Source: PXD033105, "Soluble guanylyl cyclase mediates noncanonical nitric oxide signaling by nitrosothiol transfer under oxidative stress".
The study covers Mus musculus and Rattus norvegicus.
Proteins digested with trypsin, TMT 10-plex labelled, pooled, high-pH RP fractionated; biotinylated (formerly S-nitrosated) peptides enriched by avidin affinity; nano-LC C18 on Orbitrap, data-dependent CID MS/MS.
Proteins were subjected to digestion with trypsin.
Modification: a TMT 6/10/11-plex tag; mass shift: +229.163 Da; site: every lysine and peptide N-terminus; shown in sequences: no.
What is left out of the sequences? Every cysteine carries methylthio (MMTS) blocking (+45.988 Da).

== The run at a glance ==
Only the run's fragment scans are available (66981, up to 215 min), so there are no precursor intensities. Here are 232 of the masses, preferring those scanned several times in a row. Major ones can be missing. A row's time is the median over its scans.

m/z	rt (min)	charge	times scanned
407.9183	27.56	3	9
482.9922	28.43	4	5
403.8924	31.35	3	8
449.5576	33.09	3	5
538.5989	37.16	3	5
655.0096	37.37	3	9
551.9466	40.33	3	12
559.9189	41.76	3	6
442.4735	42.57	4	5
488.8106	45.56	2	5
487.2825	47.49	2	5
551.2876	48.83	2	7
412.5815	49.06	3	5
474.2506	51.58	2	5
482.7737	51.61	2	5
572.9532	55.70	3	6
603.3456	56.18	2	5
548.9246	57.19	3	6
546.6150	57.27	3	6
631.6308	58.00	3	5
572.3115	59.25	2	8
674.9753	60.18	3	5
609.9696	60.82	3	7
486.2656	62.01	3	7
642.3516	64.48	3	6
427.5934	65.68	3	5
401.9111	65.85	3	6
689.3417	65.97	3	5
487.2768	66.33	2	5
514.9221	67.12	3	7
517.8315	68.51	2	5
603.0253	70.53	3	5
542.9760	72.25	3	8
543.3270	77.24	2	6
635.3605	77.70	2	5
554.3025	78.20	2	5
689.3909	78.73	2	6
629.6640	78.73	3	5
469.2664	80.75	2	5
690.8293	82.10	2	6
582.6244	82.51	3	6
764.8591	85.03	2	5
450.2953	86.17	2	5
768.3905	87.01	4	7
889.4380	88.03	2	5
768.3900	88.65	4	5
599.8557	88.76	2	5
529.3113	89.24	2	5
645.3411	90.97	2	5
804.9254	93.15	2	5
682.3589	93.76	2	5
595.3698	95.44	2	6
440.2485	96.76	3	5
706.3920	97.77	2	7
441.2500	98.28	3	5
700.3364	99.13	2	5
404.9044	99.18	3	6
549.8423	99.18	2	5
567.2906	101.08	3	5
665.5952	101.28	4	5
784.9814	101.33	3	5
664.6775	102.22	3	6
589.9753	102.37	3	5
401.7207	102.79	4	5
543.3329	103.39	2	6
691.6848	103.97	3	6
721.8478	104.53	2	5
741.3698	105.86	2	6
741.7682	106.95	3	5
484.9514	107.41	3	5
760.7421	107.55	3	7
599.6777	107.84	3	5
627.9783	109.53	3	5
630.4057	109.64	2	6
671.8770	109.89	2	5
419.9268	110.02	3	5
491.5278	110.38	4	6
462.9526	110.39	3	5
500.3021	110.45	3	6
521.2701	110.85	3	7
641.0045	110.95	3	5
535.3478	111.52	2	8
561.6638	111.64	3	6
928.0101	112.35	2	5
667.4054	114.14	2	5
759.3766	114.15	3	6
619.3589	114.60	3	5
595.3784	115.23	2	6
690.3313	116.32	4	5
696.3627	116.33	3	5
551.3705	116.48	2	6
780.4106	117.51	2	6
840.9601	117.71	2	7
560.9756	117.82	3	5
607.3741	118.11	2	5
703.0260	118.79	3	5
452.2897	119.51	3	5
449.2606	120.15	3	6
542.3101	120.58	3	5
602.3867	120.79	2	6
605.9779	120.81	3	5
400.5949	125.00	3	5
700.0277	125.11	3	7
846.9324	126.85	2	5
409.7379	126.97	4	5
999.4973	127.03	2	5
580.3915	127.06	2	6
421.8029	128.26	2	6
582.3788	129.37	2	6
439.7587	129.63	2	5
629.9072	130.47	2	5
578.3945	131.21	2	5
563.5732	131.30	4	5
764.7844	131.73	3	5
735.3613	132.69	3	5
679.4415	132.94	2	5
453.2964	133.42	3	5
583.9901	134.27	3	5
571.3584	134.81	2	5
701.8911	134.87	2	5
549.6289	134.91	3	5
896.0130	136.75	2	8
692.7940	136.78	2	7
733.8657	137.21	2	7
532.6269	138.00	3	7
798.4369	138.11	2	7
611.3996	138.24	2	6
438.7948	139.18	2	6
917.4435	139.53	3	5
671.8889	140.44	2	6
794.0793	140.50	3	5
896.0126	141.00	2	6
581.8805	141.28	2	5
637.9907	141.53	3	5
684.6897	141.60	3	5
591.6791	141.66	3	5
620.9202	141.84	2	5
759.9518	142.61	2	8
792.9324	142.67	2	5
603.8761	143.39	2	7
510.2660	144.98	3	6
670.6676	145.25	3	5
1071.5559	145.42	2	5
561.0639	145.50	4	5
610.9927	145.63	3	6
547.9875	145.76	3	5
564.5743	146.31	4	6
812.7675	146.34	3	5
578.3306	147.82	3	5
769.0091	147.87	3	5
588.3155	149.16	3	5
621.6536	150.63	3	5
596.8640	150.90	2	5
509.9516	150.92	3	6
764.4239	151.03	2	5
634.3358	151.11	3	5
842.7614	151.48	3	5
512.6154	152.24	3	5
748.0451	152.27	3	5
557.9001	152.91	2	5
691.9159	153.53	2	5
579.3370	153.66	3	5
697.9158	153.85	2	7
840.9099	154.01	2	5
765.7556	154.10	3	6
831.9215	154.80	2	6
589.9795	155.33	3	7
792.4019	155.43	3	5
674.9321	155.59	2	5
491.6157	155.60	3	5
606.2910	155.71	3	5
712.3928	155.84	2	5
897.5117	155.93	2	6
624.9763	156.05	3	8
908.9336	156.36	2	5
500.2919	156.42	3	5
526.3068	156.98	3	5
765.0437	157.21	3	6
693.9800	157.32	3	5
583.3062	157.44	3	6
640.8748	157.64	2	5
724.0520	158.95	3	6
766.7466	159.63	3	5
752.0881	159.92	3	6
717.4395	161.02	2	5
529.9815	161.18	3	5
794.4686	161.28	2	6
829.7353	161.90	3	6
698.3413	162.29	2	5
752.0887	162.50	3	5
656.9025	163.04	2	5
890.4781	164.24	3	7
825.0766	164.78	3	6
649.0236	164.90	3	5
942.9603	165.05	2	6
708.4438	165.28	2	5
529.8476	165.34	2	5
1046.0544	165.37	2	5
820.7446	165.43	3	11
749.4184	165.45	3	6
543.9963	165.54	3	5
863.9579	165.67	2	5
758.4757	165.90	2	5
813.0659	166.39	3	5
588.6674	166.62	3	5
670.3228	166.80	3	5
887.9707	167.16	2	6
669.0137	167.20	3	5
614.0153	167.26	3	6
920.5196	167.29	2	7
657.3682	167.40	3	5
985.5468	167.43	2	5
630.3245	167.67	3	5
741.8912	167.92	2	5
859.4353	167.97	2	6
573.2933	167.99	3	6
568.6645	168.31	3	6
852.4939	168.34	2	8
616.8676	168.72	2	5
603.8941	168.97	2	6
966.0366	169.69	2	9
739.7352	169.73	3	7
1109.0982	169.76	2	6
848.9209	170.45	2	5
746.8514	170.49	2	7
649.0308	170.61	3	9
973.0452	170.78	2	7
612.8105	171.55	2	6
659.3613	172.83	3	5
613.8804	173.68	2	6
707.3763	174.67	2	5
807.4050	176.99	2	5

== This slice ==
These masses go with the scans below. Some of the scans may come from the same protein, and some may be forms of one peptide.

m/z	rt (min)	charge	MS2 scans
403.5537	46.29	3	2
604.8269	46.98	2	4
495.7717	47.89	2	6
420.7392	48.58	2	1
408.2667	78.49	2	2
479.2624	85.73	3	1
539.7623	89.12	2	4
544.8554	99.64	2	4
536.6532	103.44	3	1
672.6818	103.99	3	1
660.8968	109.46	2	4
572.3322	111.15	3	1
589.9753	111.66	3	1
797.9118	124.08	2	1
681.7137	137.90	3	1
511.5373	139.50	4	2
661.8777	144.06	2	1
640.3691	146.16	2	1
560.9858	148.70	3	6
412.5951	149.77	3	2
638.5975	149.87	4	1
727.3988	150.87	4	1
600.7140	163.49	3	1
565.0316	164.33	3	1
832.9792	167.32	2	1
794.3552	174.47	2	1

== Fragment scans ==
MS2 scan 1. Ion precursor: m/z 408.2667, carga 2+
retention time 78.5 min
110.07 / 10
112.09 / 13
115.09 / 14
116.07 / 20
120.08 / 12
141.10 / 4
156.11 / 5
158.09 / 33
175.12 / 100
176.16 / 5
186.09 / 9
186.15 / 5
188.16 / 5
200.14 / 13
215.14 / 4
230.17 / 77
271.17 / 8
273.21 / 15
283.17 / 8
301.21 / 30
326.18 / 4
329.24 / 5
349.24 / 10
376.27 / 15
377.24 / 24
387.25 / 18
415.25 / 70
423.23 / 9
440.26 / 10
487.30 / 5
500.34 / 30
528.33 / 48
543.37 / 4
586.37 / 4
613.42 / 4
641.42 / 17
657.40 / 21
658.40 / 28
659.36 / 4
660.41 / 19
Proposed peptide: unidentified

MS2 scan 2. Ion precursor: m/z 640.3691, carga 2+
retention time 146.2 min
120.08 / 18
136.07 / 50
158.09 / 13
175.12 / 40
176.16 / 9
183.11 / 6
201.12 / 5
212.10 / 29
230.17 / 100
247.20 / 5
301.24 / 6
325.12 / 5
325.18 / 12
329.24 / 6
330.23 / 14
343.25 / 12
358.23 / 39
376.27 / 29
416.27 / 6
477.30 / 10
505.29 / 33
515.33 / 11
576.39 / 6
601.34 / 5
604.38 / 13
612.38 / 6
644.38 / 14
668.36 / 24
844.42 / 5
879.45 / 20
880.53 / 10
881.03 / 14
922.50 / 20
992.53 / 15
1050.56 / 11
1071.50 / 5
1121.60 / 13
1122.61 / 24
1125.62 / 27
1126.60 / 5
Proposed peptide: QFYPNLIR [confident]
Source protein: Methanethiol oxidase (Selenbp1, Q8VIF7, Rattus norvegicus)
Explained peaks: F immonium 120.08, Y immonium 136.07, y1-NH3+ 158.09, y1+ 175.12, PN internal 212.10, intact tag 230.17, PNL internal 325.18, a1+ 330.23, b1+ 358.23, a2+ 477.30, b2+ 505.29, y5+ 612.38, b3+ 668.36, b5+ 879.45, y7+ 922.50, b6+ 992.53

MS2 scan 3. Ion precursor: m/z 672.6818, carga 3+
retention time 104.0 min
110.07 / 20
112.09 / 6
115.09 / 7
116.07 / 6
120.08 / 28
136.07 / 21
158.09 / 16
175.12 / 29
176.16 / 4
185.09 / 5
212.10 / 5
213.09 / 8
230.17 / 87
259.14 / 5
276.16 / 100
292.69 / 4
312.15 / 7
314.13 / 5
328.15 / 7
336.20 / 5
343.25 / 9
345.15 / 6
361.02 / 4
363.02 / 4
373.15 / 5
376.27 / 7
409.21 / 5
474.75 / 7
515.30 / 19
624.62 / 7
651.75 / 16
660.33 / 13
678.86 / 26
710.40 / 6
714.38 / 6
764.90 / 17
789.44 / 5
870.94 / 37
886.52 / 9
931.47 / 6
Proposed peptide: LGDRYNPPVDATPDTR [confident]
Source protein: DDB1- and CUL4-associated factor 11 (Dcaf11, Q5M9G8, Rattus norvegicus)
Explained peaks: R-NH3 immonium 112.09, Y immonium 136.07, y1-NH3+ 158.09, y1+ 175.12, PD-CO internal 185.09, NP internal 212.10, PD internal 213.09, intact tag 230.17, y2-NH3+ 259.14, y2+ 276.16, PVD internal 312.15, TPD internal 314.13, b4++ 336.20, b1+ 343.25, PPVD internal 409.21, b6++ 474.75, b3+ 515.30, y6+ 660.33, b10++ 678.86, b11++ 714.38, b12++ 764.90, b14++ 870.94, b6-NH3+ 931.47

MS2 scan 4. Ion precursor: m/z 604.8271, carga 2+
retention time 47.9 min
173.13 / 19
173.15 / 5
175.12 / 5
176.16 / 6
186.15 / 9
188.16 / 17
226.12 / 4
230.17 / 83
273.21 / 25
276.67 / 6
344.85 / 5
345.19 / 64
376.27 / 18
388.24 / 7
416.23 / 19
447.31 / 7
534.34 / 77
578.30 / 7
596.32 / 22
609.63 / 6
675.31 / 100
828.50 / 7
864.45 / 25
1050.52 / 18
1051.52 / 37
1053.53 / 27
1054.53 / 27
Proposed peptide: DAGSDSAK [confident]
Source protein: Protein disulfide-isomerase (P4hb, P04785, Rattus norvegicus)
Explained peaks: intact tag 230.17, b1+ 345.19, y1+ 376.27, a2+ 388.24, b2+ 416.23, y2+ 447.31, y3+ 534.34, b5+ 675.31, y7+ 864.45

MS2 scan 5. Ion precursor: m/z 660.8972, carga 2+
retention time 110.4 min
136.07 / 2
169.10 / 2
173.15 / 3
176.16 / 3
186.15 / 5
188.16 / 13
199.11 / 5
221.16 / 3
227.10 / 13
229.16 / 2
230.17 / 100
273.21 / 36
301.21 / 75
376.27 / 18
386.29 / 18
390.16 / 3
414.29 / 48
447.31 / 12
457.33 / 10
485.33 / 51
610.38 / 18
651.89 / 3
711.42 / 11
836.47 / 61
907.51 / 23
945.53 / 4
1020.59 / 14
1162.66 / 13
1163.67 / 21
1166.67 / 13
Proposed peptide: ALAPEYAK [confident]
Source protein: Protein disulfide-isomerase (P4hb, P04785, Rattus norvegicus)
Explained peaks: Y immonium 136.07, AP internal 169.10, PE-CO internal 199.11, PE internal 227.10, intact tag 230.17, a1+ 273.21, b1+ 301.21, y1+ 376.27, a2+ 386.29, PEY internal 390.16, b2+ 414.29, y2+ 447.31, a3+ 457.33, b3+ 485.33, y3+ 610.38, parent-H2O++ 651.89, b5+ 711.42, y5+ 836.47, y6+ 907.51, b7+ 945.53, y7+ 1020.59

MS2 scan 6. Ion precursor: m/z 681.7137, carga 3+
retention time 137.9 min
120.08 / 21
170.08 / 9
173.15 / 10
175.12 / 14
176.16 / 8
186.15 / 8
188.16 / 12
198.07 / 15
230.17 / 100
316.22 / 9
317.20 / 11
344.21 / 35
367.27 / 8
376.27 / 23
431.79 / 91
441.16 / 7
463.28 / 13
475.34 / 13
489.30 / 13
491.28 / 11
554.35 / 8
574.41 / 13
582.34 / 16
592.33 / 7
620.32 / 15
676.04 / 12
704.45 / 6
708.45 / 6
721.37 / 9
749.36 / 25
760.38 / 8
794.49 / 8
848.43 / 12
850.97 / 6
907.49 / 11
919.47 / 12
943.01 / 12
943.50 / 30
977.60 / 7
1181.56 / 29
Proposed peptide: NFEEVAFDEKK [confident]
Source protein: Protein disulfide-isomerase (P4hb, P04785, Rattus norvegicus)
Explained peaks: F immonium 120.08, intact tag 230.17, a1+ 316.22, b1+ 344.21, y2++ 367.27, y1+ 376.27, y3++ 431.79, a2+ 463.28, y4++ 489.30, b2+ 491.28, a3+ 592.33, b3+ 620.32, parent-NH3+++ 676.04, a4+ 721.37, b4+ 749.36, b5+ 848.43, b6+ 919.47, y4+ 977.60, b8+ 1181.56

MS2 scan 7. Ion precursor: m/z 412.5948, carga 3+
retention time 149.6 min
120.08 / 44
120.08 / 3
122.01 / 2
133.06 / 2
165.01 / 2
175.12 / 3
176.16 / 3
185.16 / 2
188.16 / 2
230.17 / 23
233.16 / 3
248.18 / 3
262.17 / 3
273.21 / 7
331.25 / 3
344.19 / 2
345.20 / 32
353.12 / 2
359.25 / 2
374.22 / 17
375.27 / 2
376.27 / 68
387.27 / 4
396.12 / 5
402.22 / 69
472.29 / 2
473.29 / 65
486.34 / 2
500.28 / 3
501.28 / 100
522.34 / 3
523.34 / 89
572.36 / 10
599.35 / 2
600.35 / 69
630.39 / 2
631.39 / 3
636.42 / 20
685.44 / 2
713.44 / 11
Proposed peptide: DGVVLFK [confident]
Source protein: Protein disulfide-isomerase (P4hb, P04785, Rattus norvegicus)
Explained peaks: F immonium 120.08, intact tag 230.17, y2++ 262.17, b1+ 345.20, y1-NH3+ 359.25, a2+ 374.22, y1+ 376.27, b2+ 402.22, a3+ 473.29, b3+ 501.28, y2+ 523.34, a4+ 572.36, b4+ 600.35, y3+ 636.42, a5+ 685.44, b5+ 713.44

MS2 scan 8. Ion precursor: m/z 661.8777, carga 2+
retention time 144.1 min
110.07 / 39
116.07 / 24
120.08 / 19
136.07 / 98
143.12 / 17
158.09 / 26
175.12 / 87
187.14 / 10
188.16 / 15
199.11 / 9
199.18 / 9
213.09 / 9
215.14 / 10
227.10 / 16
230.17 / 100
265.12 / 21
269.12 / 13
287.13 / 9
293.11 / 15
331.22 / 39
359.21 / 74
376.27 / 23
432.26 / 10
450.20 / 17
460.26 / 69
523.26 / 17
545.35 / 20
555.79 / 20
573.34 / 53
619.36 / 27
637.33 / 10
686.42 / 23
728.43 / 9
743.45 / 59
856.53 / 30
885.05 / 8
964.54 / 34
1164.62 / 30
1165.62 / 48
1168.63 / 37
Proposed peptide: ETLIGIYER [confident]
Source protein: IQ motif and SEC7 domain-containing protein 1 (Iqsec1, A0A0G2JUG7, Rattus norvegicus)
Explained peaks: Y immonium 136.07, y1-NH3+ 158.09, y1+ 175.12, TL-CO internal 187.14, TL internal 215.14, intact tag 230.17, YE-CO internal 265.12, y2-NH3+ 287.13, YE internal 293.11, a1+ 331.22, b1+ 359.21, a2+ 432.26, y3-NH3+ 450.20, b2+ 460.26, a3+ 545.35, b3+ 573.34, y5+ 637.33, b4+ 686.42, b5+ 743.45, b6+ 856.53, y8+ 964.54

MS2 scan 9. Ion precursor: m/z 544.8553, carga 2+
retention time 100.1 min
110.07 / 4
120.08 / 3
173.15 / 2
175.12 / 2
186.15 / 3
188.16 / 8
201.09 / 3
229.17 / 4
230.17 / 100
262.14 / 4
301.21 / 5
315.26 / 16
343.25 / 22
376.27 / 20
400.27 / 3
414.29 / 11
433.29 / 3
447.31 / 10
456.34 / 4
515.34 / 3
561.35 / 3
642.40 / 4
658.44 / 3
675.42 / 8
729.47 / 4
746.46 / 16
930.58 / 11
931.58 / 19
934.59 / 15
Proposed peptide: no peptide assigned

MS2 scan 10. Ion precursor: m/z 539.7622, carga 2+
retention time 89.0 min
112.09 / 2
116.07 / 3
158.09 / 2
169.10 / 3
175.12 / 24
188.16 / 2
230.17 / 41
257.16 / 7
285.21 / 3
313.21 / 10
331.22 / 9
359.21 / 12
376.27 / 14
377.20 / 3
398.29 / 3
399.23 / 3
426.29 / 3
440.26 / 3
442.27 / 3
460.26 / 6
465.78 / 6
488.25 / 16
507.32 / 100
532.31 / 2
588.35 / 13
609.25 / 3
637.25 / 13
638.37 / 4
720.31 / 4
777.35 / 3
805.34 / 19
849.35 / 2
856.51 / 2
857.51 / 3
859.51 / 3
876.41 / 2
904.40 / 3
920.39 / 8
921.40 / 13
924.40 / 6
Proposed peptide: EECPAVR [confident]
Source protein: Protein disulfide-isomerase (P4hb, P04785, Rattus norvegicus)
Explained peaks: R-NH3 immonium 112.09, y1-NH3+ 158.09, y1+ 175.12, intact tag 230.17, y2-NH3+ 257.16, a1+ 331.22, b1+ 359.21, y4+ 442.27, a2+ 460.26, b2+ 488.25, a3+ 609.25, b3+ 637.25, y6+ 720.31, a5+ 777.35, b5+ 805.34, a6+ 876.41, b6+ 904.40

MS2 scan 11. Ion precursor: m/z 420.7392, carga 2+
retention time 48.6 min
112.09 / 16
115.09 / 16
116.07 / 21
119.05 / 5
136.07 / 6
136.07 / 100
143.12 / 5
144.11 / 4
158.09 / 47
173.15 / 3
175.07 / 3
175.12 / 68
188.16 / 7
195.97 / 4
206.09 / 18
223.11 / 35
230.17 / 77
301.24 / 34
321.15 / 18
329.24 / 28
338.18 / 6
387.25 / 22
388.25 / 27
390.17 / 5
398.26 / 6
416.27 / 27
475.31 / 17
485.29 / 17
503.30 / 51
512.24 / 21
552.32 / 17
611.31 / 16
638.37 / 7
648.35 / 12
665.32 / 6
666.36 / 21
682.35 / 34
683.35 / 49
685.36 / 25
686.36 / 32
Proposed peptide: no confident match

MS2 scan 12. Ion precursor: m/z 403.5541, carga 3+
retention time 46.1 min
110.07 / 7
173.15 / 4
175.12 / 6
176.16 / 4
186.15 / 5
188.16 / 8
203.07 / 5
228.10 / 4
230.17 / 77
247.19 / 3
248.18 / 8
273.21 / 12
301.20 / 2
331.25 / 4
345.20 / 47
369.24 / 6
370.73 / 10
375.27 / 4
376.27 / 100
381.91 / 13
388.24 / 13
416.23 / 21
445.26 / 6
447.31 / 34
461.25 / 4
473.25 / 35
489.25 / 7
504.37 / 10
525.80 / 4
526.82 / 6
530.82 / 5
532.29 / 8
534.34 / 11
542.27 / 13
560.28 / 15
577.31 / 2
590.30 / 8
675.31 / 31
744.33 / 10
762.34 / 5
The same neutral mass as scan 4, in a different charge state, but 2 min earlier. Shared peaks include scan 4's b1+, b2+, b5+, y1+, y2+ and y3+.
Proposed peptide: DAGSDSAK [confident]
Source protein: Protein disulfide-isomerase (P4hb, P04785, Rattus norvegicus)
Explained peaks: SD internal 203.07, intact tag 230.17, b1+ 345.20, y1+ 376.27, a2+ 388.24, b2+ 416.23, a3+ 445.26, y2+ 447.31, b3+ 473.25, a4+ 532.29, y3+ 534.34, b4-H2O+ 542.27, b4+ 560.28, b5+ 675.31, b6-H2O+ 744.33, b6+ 762.34

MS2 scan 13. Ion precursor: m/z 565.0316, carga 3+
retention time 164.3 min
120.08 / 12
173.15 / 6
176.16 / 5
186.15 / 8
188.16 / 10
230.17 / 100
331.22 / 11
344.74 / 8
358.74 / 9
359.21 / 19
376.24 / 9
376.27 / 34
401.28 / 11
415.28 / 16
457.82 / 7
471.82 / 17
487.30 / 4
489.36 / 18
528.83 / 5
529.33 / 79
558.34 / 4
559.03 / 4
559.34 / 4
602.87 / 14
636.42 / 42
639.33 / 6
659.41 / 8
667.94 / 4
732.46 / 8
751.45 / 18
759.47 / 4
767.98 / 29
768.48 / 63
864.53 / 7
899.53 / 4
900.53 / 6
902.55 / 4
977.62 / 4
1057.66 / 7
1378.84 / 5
Proposed peptide: EKLLDFIK [confident]
Source protein: Protein disulfide-isomerase (P4hb, P04785, Rattus norvegicus)
Explained peaks: F immonium 120.08, intact tag 230.17, a1+ 331.22, b2++ 358.74, b1+ 359.21, y1+ 376.27, b3++ 415.28, b4++ 471.82, y2+ 489.36, b5++ 529.33, parent-H2O+++ 559.03, b6++ 602.87, y3+ 636.42, b7++ 659.41, y7++ 667.94, y4+ 751.45, y5+ 864.53, y6+ 977.62, b5+ 1057.66

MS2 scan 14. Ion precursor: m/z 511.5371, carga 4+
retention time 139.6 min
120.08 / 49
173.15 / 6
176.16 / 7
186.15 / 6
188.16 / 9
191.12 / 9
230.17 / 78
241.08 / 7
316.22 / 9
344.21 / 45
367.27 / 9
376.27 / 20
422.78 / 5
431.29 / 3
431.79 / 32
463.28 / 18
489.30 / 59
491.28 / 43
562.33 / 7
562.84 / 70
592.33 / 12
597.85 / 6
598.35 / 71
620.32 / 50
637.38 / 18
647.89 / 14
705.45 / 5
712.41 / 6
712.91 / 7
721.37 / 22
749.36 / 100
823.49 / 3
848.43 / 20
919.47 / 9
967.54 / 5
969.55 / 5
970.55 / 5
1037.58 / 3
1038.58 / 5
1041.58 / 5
The same neutral mass as scan 6, in a different charge state, but 2 min later. Recurring here: scan 6's b3+, b4+, b5+, b6+, y1+, y2++, y3++ and y4++.
Proposed peptide: NFEEVAFDEKK [confident]
Source protein: Protein disulfide-isomerase (P4hb, P04785, Rattus norvegicus)
Explained peaks: F immonium 120.08, intact tag 230.17, a1+ 316.22, b1+ 344.21, y2++ 367.27, y1+ 376.27, y3-H2O++ 422.78, y3++ 431.79, a2+ 463.28, y4++ 489.30, b2+ 491.28, y5++ 562.84, a3+ 592.33, y6++ 598.35, b3+ 620.32, y7++ 647.89, y8++ 712.41, y8++ M+1 712.91, a4+ 721.37, b4+ 749.36, b5+ 848.43, b6+ 919.47

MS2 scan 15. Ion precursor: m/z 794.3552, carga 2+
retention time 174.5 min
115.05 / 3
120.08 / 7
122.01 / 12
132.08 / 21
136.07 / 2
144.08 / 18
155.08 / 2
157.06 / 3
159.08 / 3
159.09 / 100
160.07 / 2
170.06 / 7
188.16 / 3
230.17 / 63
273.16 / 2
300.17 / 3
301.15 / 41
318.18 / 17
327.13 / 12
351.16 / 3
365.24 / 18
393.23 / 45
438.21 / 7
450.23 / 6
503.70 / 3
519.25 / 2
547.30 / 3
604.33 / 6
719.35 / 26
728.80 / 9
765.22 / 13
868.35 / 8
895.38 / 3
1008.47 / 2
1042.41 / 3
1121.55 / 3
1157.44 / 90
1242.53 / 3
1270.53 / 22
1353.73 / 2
Proposed peptide: YPGGDCSSDIWI [fairly confident]
Source protein: Methanethiol oxidase (Selenbp1, Q8VIF7, Rattus norvegicus) (or a close relative)
Explained peaks: Y immonium 136.07, PG internal 155.08, W immonium 159.09, intact tag 230.17, y2-H2O+ 300.17, y2+ 318.18, PGGD internal 327.13, a1+ 365.24, b1+ 393.23, b3+ 547.30, b4+ 604.33, b5+ 719.35, b6+ 868.35, b8+ 1042.41, b9+ 1157.44, a10+ 1242.53, b10+ 1270.53

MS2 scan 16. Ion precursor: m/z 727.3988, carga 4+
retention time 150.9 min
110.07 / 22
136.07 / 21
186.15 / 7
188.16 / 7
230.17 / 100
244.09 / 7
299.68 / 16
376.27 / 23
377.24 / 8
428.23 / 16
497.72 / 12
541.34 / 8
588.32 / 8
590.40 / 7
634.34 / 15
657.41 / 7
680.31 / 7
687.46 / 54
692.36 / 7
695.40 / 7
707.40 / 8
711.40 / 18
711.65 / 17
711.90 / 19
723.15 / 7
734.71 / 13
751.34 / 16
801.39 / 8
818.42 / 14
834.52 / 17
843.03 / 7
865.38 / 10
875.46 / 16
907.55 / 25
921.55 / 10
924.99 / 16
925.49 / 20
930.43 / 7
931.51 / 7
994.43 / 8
Proposed peptide: M[Oxidation]DSTANEVEAVKVHSFPTLK [confident]
Source protein: Protein disulfide-isomerase (P4hb, P04785, Rattus norvegicus)
Explained peaks: H immonium 110.07, intact tag 230.17, y1+ 376.27, b2-CH4SO+ 428.23, y3+ 590.40, EAVK internal 657.41, b4+ 680.31, y4+ 687.46, parent-CH4SO++++ 711.40, parent-CH4SO++++ M+1 711.65, parent-CH4SO++++ M+2 711.90, parent-NH3++++ 723.15, b5+ 751.34, b6-CH4SO+ 801.39, y5+ 834.52, y11++ 843.03, b6+ 865.38, b12++ 875.46, y12++ 907.55, y6+ 921.55, b13++ 924.99, b13++ M+1 925.49, b7-CH4SO+ 930.43, b7+ 994.43

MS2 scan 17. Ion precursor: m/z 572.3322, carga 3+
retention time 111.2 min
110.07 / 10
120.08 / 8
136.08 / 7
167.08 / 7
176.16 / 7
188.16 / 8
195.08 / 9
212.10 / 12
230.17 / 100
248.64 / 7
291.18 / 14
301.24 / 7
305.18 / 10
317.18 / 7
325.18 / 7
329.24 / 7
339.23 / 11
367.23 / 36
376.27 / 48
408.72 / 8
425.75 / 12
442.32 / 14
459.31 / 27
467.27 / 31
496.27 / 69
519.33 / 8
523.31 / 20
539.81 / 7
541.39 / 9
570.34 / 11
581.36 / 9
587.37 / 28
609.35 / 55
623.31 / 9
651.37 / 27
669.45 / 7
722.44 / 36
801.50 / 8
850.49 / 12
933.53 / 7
Proposed peptide: HEIIQTLQM[Oxidation]K [confident]
Source protein: Methanethiol oxidase (Selenbp1, Q8VIF7, Rattus norvegicus)
Explained peaks: H immonium 110.07, intact tag 230.17, b2++ 248.64, b3++ 305.18, a1+ 339.23, b1+ 367.23, y1+ 376.27, b5++ 425.75, y2-CH4SO+ 459.31, b6-H2O++ 467.27, b2+ 496.27, y2+ 523.31, a3+ 581.36, y3-CH4SO+ 587.37, b3+ 609.35, y3+ 651.37, b4+ 722.44, y5-CH4SO+ 801.50, b5+ 850.49, b6-H2O+ 933.53

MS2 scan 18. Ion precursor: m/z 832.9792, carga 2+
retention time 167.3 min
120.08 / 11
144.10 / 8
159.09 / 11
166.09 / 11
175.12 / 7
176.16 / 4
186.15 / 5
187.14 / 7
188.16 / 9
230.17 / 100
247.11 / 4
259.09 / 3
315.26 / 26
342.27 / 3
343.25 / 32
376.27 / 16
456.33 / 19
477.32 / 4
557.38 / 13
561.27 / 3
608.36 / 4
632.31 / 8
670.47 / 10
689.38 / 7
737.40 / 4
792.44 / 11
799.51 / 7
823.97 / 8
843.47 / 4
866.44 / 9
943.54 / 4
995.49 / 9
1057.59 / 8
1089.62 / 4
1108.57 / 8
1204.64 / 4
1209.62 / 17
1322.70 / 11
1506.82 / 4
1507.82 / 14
Proposed peptide: LITLEEEMTK [confident]
Source protein: Protein disulfide-isomerase (P4hb, P04785, Rattus norvegicus)
Explained peaks: intact tag 230.17, EE internal 259.09, a1+ 315.26, b1+ 343.25, y1+ 376.27, b2+ 456.33, y2+ 477.32, b3+ 557.38, y3+ 608.36, b4+ 670.47, y4+ 737.40, b5+ 799.51, parent-H2O++ 823.97, y5+ 866.44, y6+ 995.49, b7+ 1057.59, y7+ 1108.57, y8+ 1209.62, y9+ 1322.70

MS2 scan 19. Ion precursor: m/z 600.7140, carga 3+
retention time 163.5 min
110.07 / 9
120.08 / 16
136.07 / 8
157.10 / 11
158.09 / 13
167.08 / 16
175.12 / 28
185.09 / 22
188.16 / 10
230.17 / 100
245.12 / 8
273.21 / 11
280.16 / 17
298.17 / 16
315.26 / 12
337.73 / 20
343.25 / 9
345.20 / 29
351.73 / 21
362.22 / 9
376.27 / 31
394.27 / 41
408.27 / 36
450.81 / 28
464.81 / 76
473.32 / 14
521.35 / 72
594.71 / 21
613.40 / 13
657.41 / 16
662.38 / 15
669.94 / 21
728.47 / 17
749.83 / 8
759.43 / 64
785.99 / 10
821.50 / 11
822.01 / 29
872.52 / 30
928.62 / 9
Proposed peptide: DKLILPSIISSR [confident]
Source protein: Methanethiol oxidase (Selenbp1, Q8VIF7, Rattus norvegicus)
Explained peaks: PS-CO internal 157.10, y1-NH3+ 158.09, PS-H2O internal 167.08, y1+ 175.12, PS internal 185.09, intact tag 230.17, y2-NH3+ 245.12, LPS-H2O internal 280.16, LPS internal 298.17, b1+ 345.20, b2++ 351.73, b3++ 408.27, b4++ 464.81, b5++ 521.35, parent-H2O+++ 594.71, b7++ 613.40, y6+ 662.38, b8++ 669.94, y11++ 728.47, y7+ 759.43, y8+ 872.52, b4+ 928.62

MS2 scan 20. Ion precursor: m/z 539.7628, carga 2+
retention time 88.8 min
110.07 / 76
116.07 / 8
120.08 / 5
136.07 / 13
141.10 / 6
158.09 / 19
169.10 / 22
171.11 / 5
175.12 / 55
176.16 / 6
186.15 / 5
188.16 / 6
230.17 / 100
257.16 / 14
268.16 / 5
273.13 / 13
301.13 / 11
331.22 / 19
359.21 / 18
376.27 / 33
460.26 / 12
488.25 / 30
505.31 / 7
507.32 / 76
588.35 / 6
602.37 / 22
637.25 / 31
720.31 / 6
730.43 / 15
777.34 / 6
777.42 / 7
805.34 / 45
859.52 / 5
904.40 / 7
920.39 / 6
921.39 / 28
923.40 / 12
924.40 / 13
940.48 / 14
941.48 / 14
The same precursor as scan 10 and at about the same time. The peaks in common include scan 10's b1+, b2+, b3+, b5+, b6+, y1+ and y6+.
Proposed peptide: EECPAVR [fairly confident]
Source protein: Protein disulfide-isomerase (P4hb, P04785, Rattus norvegicus)
Explained peaks: y1-NH3+ 158.09, y1+ 175.12, intact tag 230.17, y2-NH3+ 257.16, PAV internal 268.16, a1+ 331.22, b1+ 359.21, a2+ 460.26, b2+ 488.25, b3+ 637.25, y6+ 720.31, a5+ 777.34, b5+ 805.34, b6+ 904.40

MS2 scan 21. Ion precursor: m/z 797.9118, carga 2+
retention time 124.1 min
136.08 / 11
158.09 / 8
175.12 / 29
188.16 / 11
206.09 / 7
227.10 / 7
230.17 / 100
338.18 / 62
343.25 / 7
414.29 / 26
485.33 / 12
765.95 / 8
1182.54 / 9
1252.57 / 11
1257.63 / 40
Proposed peptide: LAATQQNWDYR [confident]
Source protein: DDB1- and CUL4-associated factor 11 (Dcaf11, Q5M9G8, Rattus norvegicus)
Explained peaks: Y immonium 136.08, y1-NH3+ 158.09, y1+ 175.12, intact tag 230.17, y2+ 338.18, b1+ 343.25, b2+ 414.29, b3+ 485.33, y10+ 1252.57, b9+ 1257.63

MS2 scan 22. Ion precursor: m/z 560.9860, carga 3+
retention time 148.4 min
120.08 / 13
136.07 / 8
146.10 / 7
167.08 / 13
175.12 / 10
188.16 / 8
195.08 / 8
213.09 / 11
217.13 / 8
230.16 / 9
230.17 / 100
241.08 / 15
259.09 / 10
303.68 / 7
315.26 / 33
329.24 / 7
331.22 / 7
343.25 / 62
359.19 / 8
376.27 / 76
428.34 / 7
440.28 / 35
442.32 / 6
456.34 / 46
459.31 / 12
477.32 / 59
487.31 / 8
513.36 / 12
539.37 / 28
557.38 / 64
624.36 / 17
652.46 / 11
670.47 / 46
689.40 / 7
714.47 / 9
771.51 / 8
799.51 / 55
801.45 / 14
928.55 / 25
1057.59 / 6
Compared with scan 18, the neutral mass is about 15.99 Da heavier. Recurring here: scan 18's b1+, b2+, b3+, b4+, b5+, b7+, y1+ and y2+. Moved by the same mass: scan 18's y3+ to 624.36.
Proposed peptide: LITLEEEM[Oxidation]TK [confident]
Source protein: Protein disulfide-isomerase (P4hb, P04785, Rattus norvegicus)
Explained peaks: y2-H2O++ 230.16, intact tag 230.17, EE-H2O internal 241.08, EE internal 259.09, y3-H2O++ 303.68, a1+ 315.26, b1+ 343.25, y1+ 376.27, a2+ 428.34, b2+ 456.34, y2-H2O+ 459.31, y2+ 477.32, b3-H2O+ 539.37, b3+ 557.38, y3+ 624.36, b4-H2O+ 652.46, b4+ 670.47, y4-CH4SO+ 689.40, a5+ 771.51, b5+ 799.51, b6+ 928.55, b7+ 1057.59

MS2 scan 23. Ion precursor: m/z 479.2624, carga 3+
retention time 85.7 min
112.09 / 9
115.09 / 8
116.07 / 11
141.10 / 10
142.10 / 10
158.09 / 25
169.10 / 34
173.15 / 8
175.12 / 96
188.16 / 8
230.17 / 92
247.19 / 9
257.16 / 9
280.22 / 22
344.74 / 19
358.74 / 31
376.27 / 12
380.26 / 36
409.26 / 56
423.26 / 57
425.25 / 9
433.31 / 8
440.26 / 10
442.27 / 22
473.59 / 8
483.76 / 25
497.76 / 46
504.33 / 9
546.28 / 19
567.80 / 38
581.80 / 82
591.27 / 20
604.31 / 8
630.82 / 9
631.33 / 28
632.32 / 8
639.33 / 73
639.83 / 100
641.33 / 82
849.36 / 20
Proposed peptide: KEECPAVR [confident]
Source protein: Protein disulfide-isomerase (P4hb, P04785, Rattus norvegicus)
Explained peaks: R-NH3 immonium 112.09, y1-NH3+ 158.09, y1+ 175.12, intact tag 230.17, y2-NH3+ 257.16, b2++ 358.74, b3++ 423.26, y4-NH3+ 425.25, y4+ 442.27, b4++ 497.76, b5++ 546.28, b6++ 581.80, y5+ 591.27, b7++ 631.33, y7+ 849.36

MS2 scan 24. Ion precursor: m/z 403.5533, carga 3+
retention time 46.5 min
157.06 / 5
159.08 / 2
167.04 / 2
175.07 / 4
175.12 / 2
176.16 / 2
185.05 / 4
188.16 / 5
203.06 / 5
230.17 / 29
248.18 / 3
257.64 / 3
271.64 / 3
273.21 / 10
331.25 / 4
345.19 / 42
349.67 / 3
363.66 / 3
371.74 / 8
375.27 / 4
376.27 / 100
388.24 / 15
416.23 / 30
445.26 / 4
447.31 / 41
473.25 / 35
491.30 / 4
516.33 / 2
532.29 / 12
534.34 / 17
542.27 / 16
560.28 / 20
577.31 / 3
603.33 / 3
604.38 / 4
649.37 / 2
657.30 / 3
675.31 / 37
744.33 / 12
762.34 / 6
The same neutral mass as scan 4, in a different charge state. Shared peaks include that scan's b1+, b2+, b5+, y1+, y2+ and y3+.
Proposed peptide: DAGSDSAK [confident]
Source protein: Protein disulfide-isomerase (P4hb, P04785, Rattus norvegicus)
Explained peaks: SA internal 159.08, SD-CO internal 175.07, SD-H2O internal 185.05, SD internal 203.06, intact tag 230.17, b1+ 345.19, y1+ 376.27, a2+ 388.24, b2+ 416.23, a3+ 445.26, y2+ 447.31, b3+ 473.25, y3-H2O+ 516.33, a4+ 532.29, y3+ 534.34, b4-H2O+ 542.27, b4+ 560.28, y4+ 649.37, b5-H2O+ 657.30, b5+ 675.31, b6-H2O+ 744.33, b6+ 762.34

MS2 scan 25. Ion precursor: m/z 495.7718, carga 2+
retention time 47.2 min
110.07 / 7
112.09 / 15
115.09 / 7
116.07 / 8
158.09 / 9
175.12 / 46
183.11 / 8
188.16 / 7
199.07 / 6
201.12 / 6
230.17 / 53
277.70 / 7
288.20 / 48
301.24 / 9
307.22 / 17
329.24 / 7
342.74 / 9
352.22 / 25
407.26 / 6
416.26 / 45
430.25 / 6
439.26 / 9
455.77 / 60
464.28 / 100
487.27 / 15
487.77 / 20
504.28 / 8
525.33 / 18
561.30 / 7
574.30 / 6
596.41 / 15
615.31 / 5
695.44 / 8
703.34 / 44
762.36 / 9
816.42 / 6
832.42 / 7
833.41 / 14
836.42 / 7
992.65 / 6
Proposed peptide: AEGSEIR [confident]
Source protein: Protein disulfide-isomerase (P4hb, P04785, Rattus norvegicus)
Explained peaks: R-NH3 immonium 112.09, y1-NH3+ 158.09, y1+ 175.12, intact tag 230.17, y2+ 288.20, b2+ 430.25, b3+ 487.27, y4+ 504.28, y5+ 561.30, b4+ 574.30, b5+ 703.34, b6+ 816.42

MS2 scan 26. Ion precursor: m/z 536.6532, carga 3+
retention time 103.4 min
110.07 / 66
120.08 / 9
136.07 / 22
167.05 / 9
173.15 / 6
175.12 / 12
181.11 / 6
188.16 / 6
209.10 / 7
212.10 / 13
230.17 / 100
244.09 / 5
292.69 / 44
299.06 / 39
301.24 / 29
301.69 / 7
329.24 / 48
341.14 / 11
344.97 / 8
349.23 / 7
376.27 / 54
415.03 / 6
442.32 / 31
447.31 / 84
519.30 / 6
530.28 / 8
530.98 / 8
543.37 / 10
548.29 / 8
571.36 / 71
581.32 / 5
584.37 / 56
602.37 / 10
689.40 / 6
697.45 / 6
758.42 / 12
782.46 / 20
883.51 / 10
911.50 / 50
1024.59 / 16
Proposed peptide: VIEPNEIHAK [confident]
Source protein: Methanethiol oxidase (Selenbp1, Q8VIF7, Rattus norvegicus)
Explained peaks: H immonium 110.07, HA-CO internal 181.11, HA internal 209.10, PN internal 212.10, intact tag 230.17, NE internal 244.09, y3++ 292.69, a1+ 301.24, b1+ 329.24, EPN internal 341.14, y4++ 349.23, y1+ 376.27, b2+ 442.32, y2+ 447.31, y7++ 519.30, parent-NH3+++ 530.98, a3+ 543.37, b3+ 571.36, b8++ 581.32, y3+ 584.37, y4+ 697.45, b5+ 782.46, a6+ 883.51, b6+ 911.50, b7+ 1024.59

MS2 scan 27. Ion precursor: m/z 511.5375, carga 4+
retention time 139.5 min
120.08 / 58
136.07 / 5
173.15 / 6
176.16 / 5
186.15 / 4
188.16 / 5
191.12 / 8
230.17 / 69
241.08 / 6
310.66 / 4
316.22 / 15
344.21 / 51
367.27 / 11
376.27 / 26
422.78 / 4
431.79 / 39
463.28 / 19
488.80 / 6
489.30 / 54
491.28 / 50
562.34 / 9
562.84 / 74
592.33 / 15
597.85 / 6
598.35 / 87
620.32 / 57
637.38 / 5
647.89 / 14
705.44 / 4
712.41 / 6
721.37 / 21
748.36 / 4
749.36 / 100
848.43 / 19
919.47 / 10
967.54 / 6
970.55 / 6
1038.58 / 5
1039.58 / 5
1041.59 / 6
Same precursor as scan 14 and at about the same time. Shared peaks include that scan's y1+, y2++, y3++, y4++, y5++, y6++, y7++ and y8++.
Proposed peptide: NFEEVAFDEKK [confident]
Source protein: Protein disulfide-isomerase (P4hb, P04785, Rattus norvegicus)
Explained peaks: F immonium 120.08, intact tag 230.17, a1+ 316.22, b1+ 344.21, y2++ 367.27, y1+ 376.27, y3-H2O++ 422.78, y3++ 431.79, a2+ 463.28, y4++ 489.30, b2+ 491.28, y5++ 562.84, a3+ 592.33, y6++ 598.35, b3+ 620.32, y7++ 647.89, y8++ 712.41, a4+ 721.37, b4+ 749.36, b5+ 848.43, b6+ 919.47

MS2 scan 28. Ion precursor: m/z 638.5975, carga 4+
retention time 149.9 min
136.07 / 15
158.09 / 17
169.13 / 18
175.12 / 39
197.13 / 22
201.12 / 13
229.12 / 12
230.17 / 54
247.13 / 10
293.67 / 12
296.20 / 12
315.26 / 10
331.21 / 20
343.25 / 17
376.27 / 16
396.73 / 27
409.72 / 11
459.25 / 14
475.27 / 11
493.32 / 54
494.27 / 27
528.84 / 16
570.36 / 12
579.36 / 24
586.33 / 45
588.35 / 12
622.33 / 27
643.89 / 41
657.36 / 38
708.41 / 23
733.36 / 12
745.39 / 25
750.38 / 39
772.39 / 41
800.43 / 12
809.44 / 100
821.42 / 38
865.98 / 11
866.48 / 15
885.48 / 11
Proposed peptide: LAKVDATEESDLAQQYGVR [confident]
Source protein: Protein disulfide-isomerase (P4hb, P04785, Rattus norvegicus)
Explained peaks: Y immonium 136.07, y1-NH3+ 158.09, y1+ 175.12, DL-CO internal 201.12, DL internal 229.12, intact tag 230.17, a1+ 315.26, y3+ 331.21, b1+ 343.25, b5++ 493.32, y4+ 494.27, b6++ 528.84, b7-H2O++ 570.36, b7++ 579.36, y5+ 622.33, b8++ 643.89, b9++ 708.41, y6-NH3+ 733.36, y6+ 750.38, b11-H2O++ 800.43, b11++ 809.44, y7+ 821.42, b12++ 865.98, b12++ M+1 866.48

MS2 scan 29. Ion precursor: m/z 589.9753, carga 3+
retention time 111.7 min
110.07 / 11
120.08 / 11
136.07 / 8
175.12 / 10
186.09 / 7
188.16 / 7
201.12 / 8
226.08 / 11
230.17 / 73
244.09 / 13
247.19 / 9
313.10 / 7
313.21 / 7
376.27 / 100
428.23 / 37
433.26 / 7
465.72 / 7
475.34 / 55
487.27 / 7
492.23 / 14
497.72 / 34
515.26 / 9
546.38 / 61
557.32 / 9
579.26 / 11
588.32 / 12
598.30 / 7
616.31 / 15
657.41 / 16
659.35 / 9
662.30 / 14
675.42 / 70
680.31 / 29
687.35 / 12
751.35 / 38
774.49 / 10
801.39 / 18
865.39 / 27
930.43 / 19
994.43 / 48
Compared with scan 16, this peptide measures about 1138.66 Da lighter. Shared peaks include scan 16's b4+, b5+, b6+, b7+ and y1+.
Proposed peptide: M[Oxidation]DSTANEVEAVK [confident]
Source protein: Protein disulfide-isomerase (P4hb, P04785, Rattus norvegicus)
Explained peaks: AN internal 186.09, NE-H2O internal 226.08, intact tag 230.17, NE internal 244.09, y1+ 376.27, b2-CH4SO+ 428.23, y2+ 475.34, b2+ 492.23, b3-CH4SO+ 515.26, y3+ 546.38, b3+ 579.26, b4-CH4SO+ 616.31, y4-H2O+ 657.41, b4-H2O+ 662.30, y4+ 675.42, b4+ 680.31, b5-CH4SO+ 687.35, b5+ 751.35, y5+ 774.49, b6-CH4SO+ 801.39, b6+ 865.39, b7-CH4SO+ 930.43, b7+ 994.43

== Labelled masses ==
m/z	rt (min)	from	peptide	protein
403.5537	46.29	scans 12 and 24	DAGSDSAK	P4hb
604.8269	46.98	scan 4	DAGSDSAK	P4hb
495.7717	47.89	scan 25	AEGSEIR	P4hb
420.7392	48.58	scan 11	unlabelled	-
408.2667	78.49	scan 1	unlabelled	-
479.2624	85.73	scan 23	KEECPAVR	P4hb
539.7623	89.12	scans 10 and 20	EECPAVR	P4hb
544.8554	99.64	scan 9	unlabelled	-
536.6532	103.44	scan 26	VIEPNEIHAK	Selenbp1
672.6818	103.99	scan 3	LGDRYNPPVDATPDTR	Dcaf11
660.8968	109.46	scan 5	ALAPEYAK	P4hb
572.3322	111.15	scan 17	HEIIQTLQM[Oxidation]K	Selenbp1
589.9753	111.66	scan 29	M[Oxidation]DSTANEVEAVK	P4hb
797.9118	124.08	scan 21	LAATQQNWDYR	Dcaf11
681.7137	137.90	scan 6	NFEEVAFDEKK	P4hb
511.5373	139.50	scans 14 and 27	NFEEVAFDEKK	P4hb
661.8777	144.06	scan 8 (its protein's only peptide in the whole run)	ETLIGIYER	Iqsec1 (rests on one peptide)
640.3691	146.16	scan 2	QFYPNLIR	Selenbp1
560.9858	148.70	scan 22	LITLEEEM[Oxidation]TK	P4hb
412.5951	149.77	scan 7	DGVVLFK	P4hb
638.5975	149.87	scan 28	LAKVDATEESDLAQQYGVR	P4hb
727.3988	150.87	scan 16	M[Oxidation]DSTANEVEAVKVHSFPTLK	P4hb
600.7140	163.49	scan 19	DKLILPSIISSR	Selenbp1
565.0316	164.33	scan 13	EKLLDFIK	P4hb
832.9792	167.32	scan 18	LITLEEEMTK	P4hb
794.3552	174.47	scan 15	YPGGDCSSDIWI	Selenbp1 (or a close relative)

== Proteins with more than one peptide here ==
- Scans 2, 15, 17, 19 and 26: 5 peptides of Methanethiol oxidase (Selenbp1, Q8VIF7, Rattus norvegicus). These scans cover residues 92-103, 121-130, 236-245, 412-419 and 461-472 of its 472 residues. 1 of the peptides could also come from a close relative.
- Scans 3 and 21: 2 peptides of DDB1- and CUL4-associated factor 11 (Dcaf11, Q5M9G8, Rattus norvegicus). These scans cover residues 87-102 and 398-408 of its 549 residues.
- Scans 4, 5, 6, 7, 10, 12, 13, 14, 16, 18, 20, 22, 23, 24, 25, 27, 28 and 29: 12 peptides of Protein disulfide-isomerase (P4hb, P04785, Rattus norvegicus). These scans cover residues 60-67, 74-99, 165-172, 203-209, 225-232, 311-328, 378-388 and 427-446 of its 509 residues.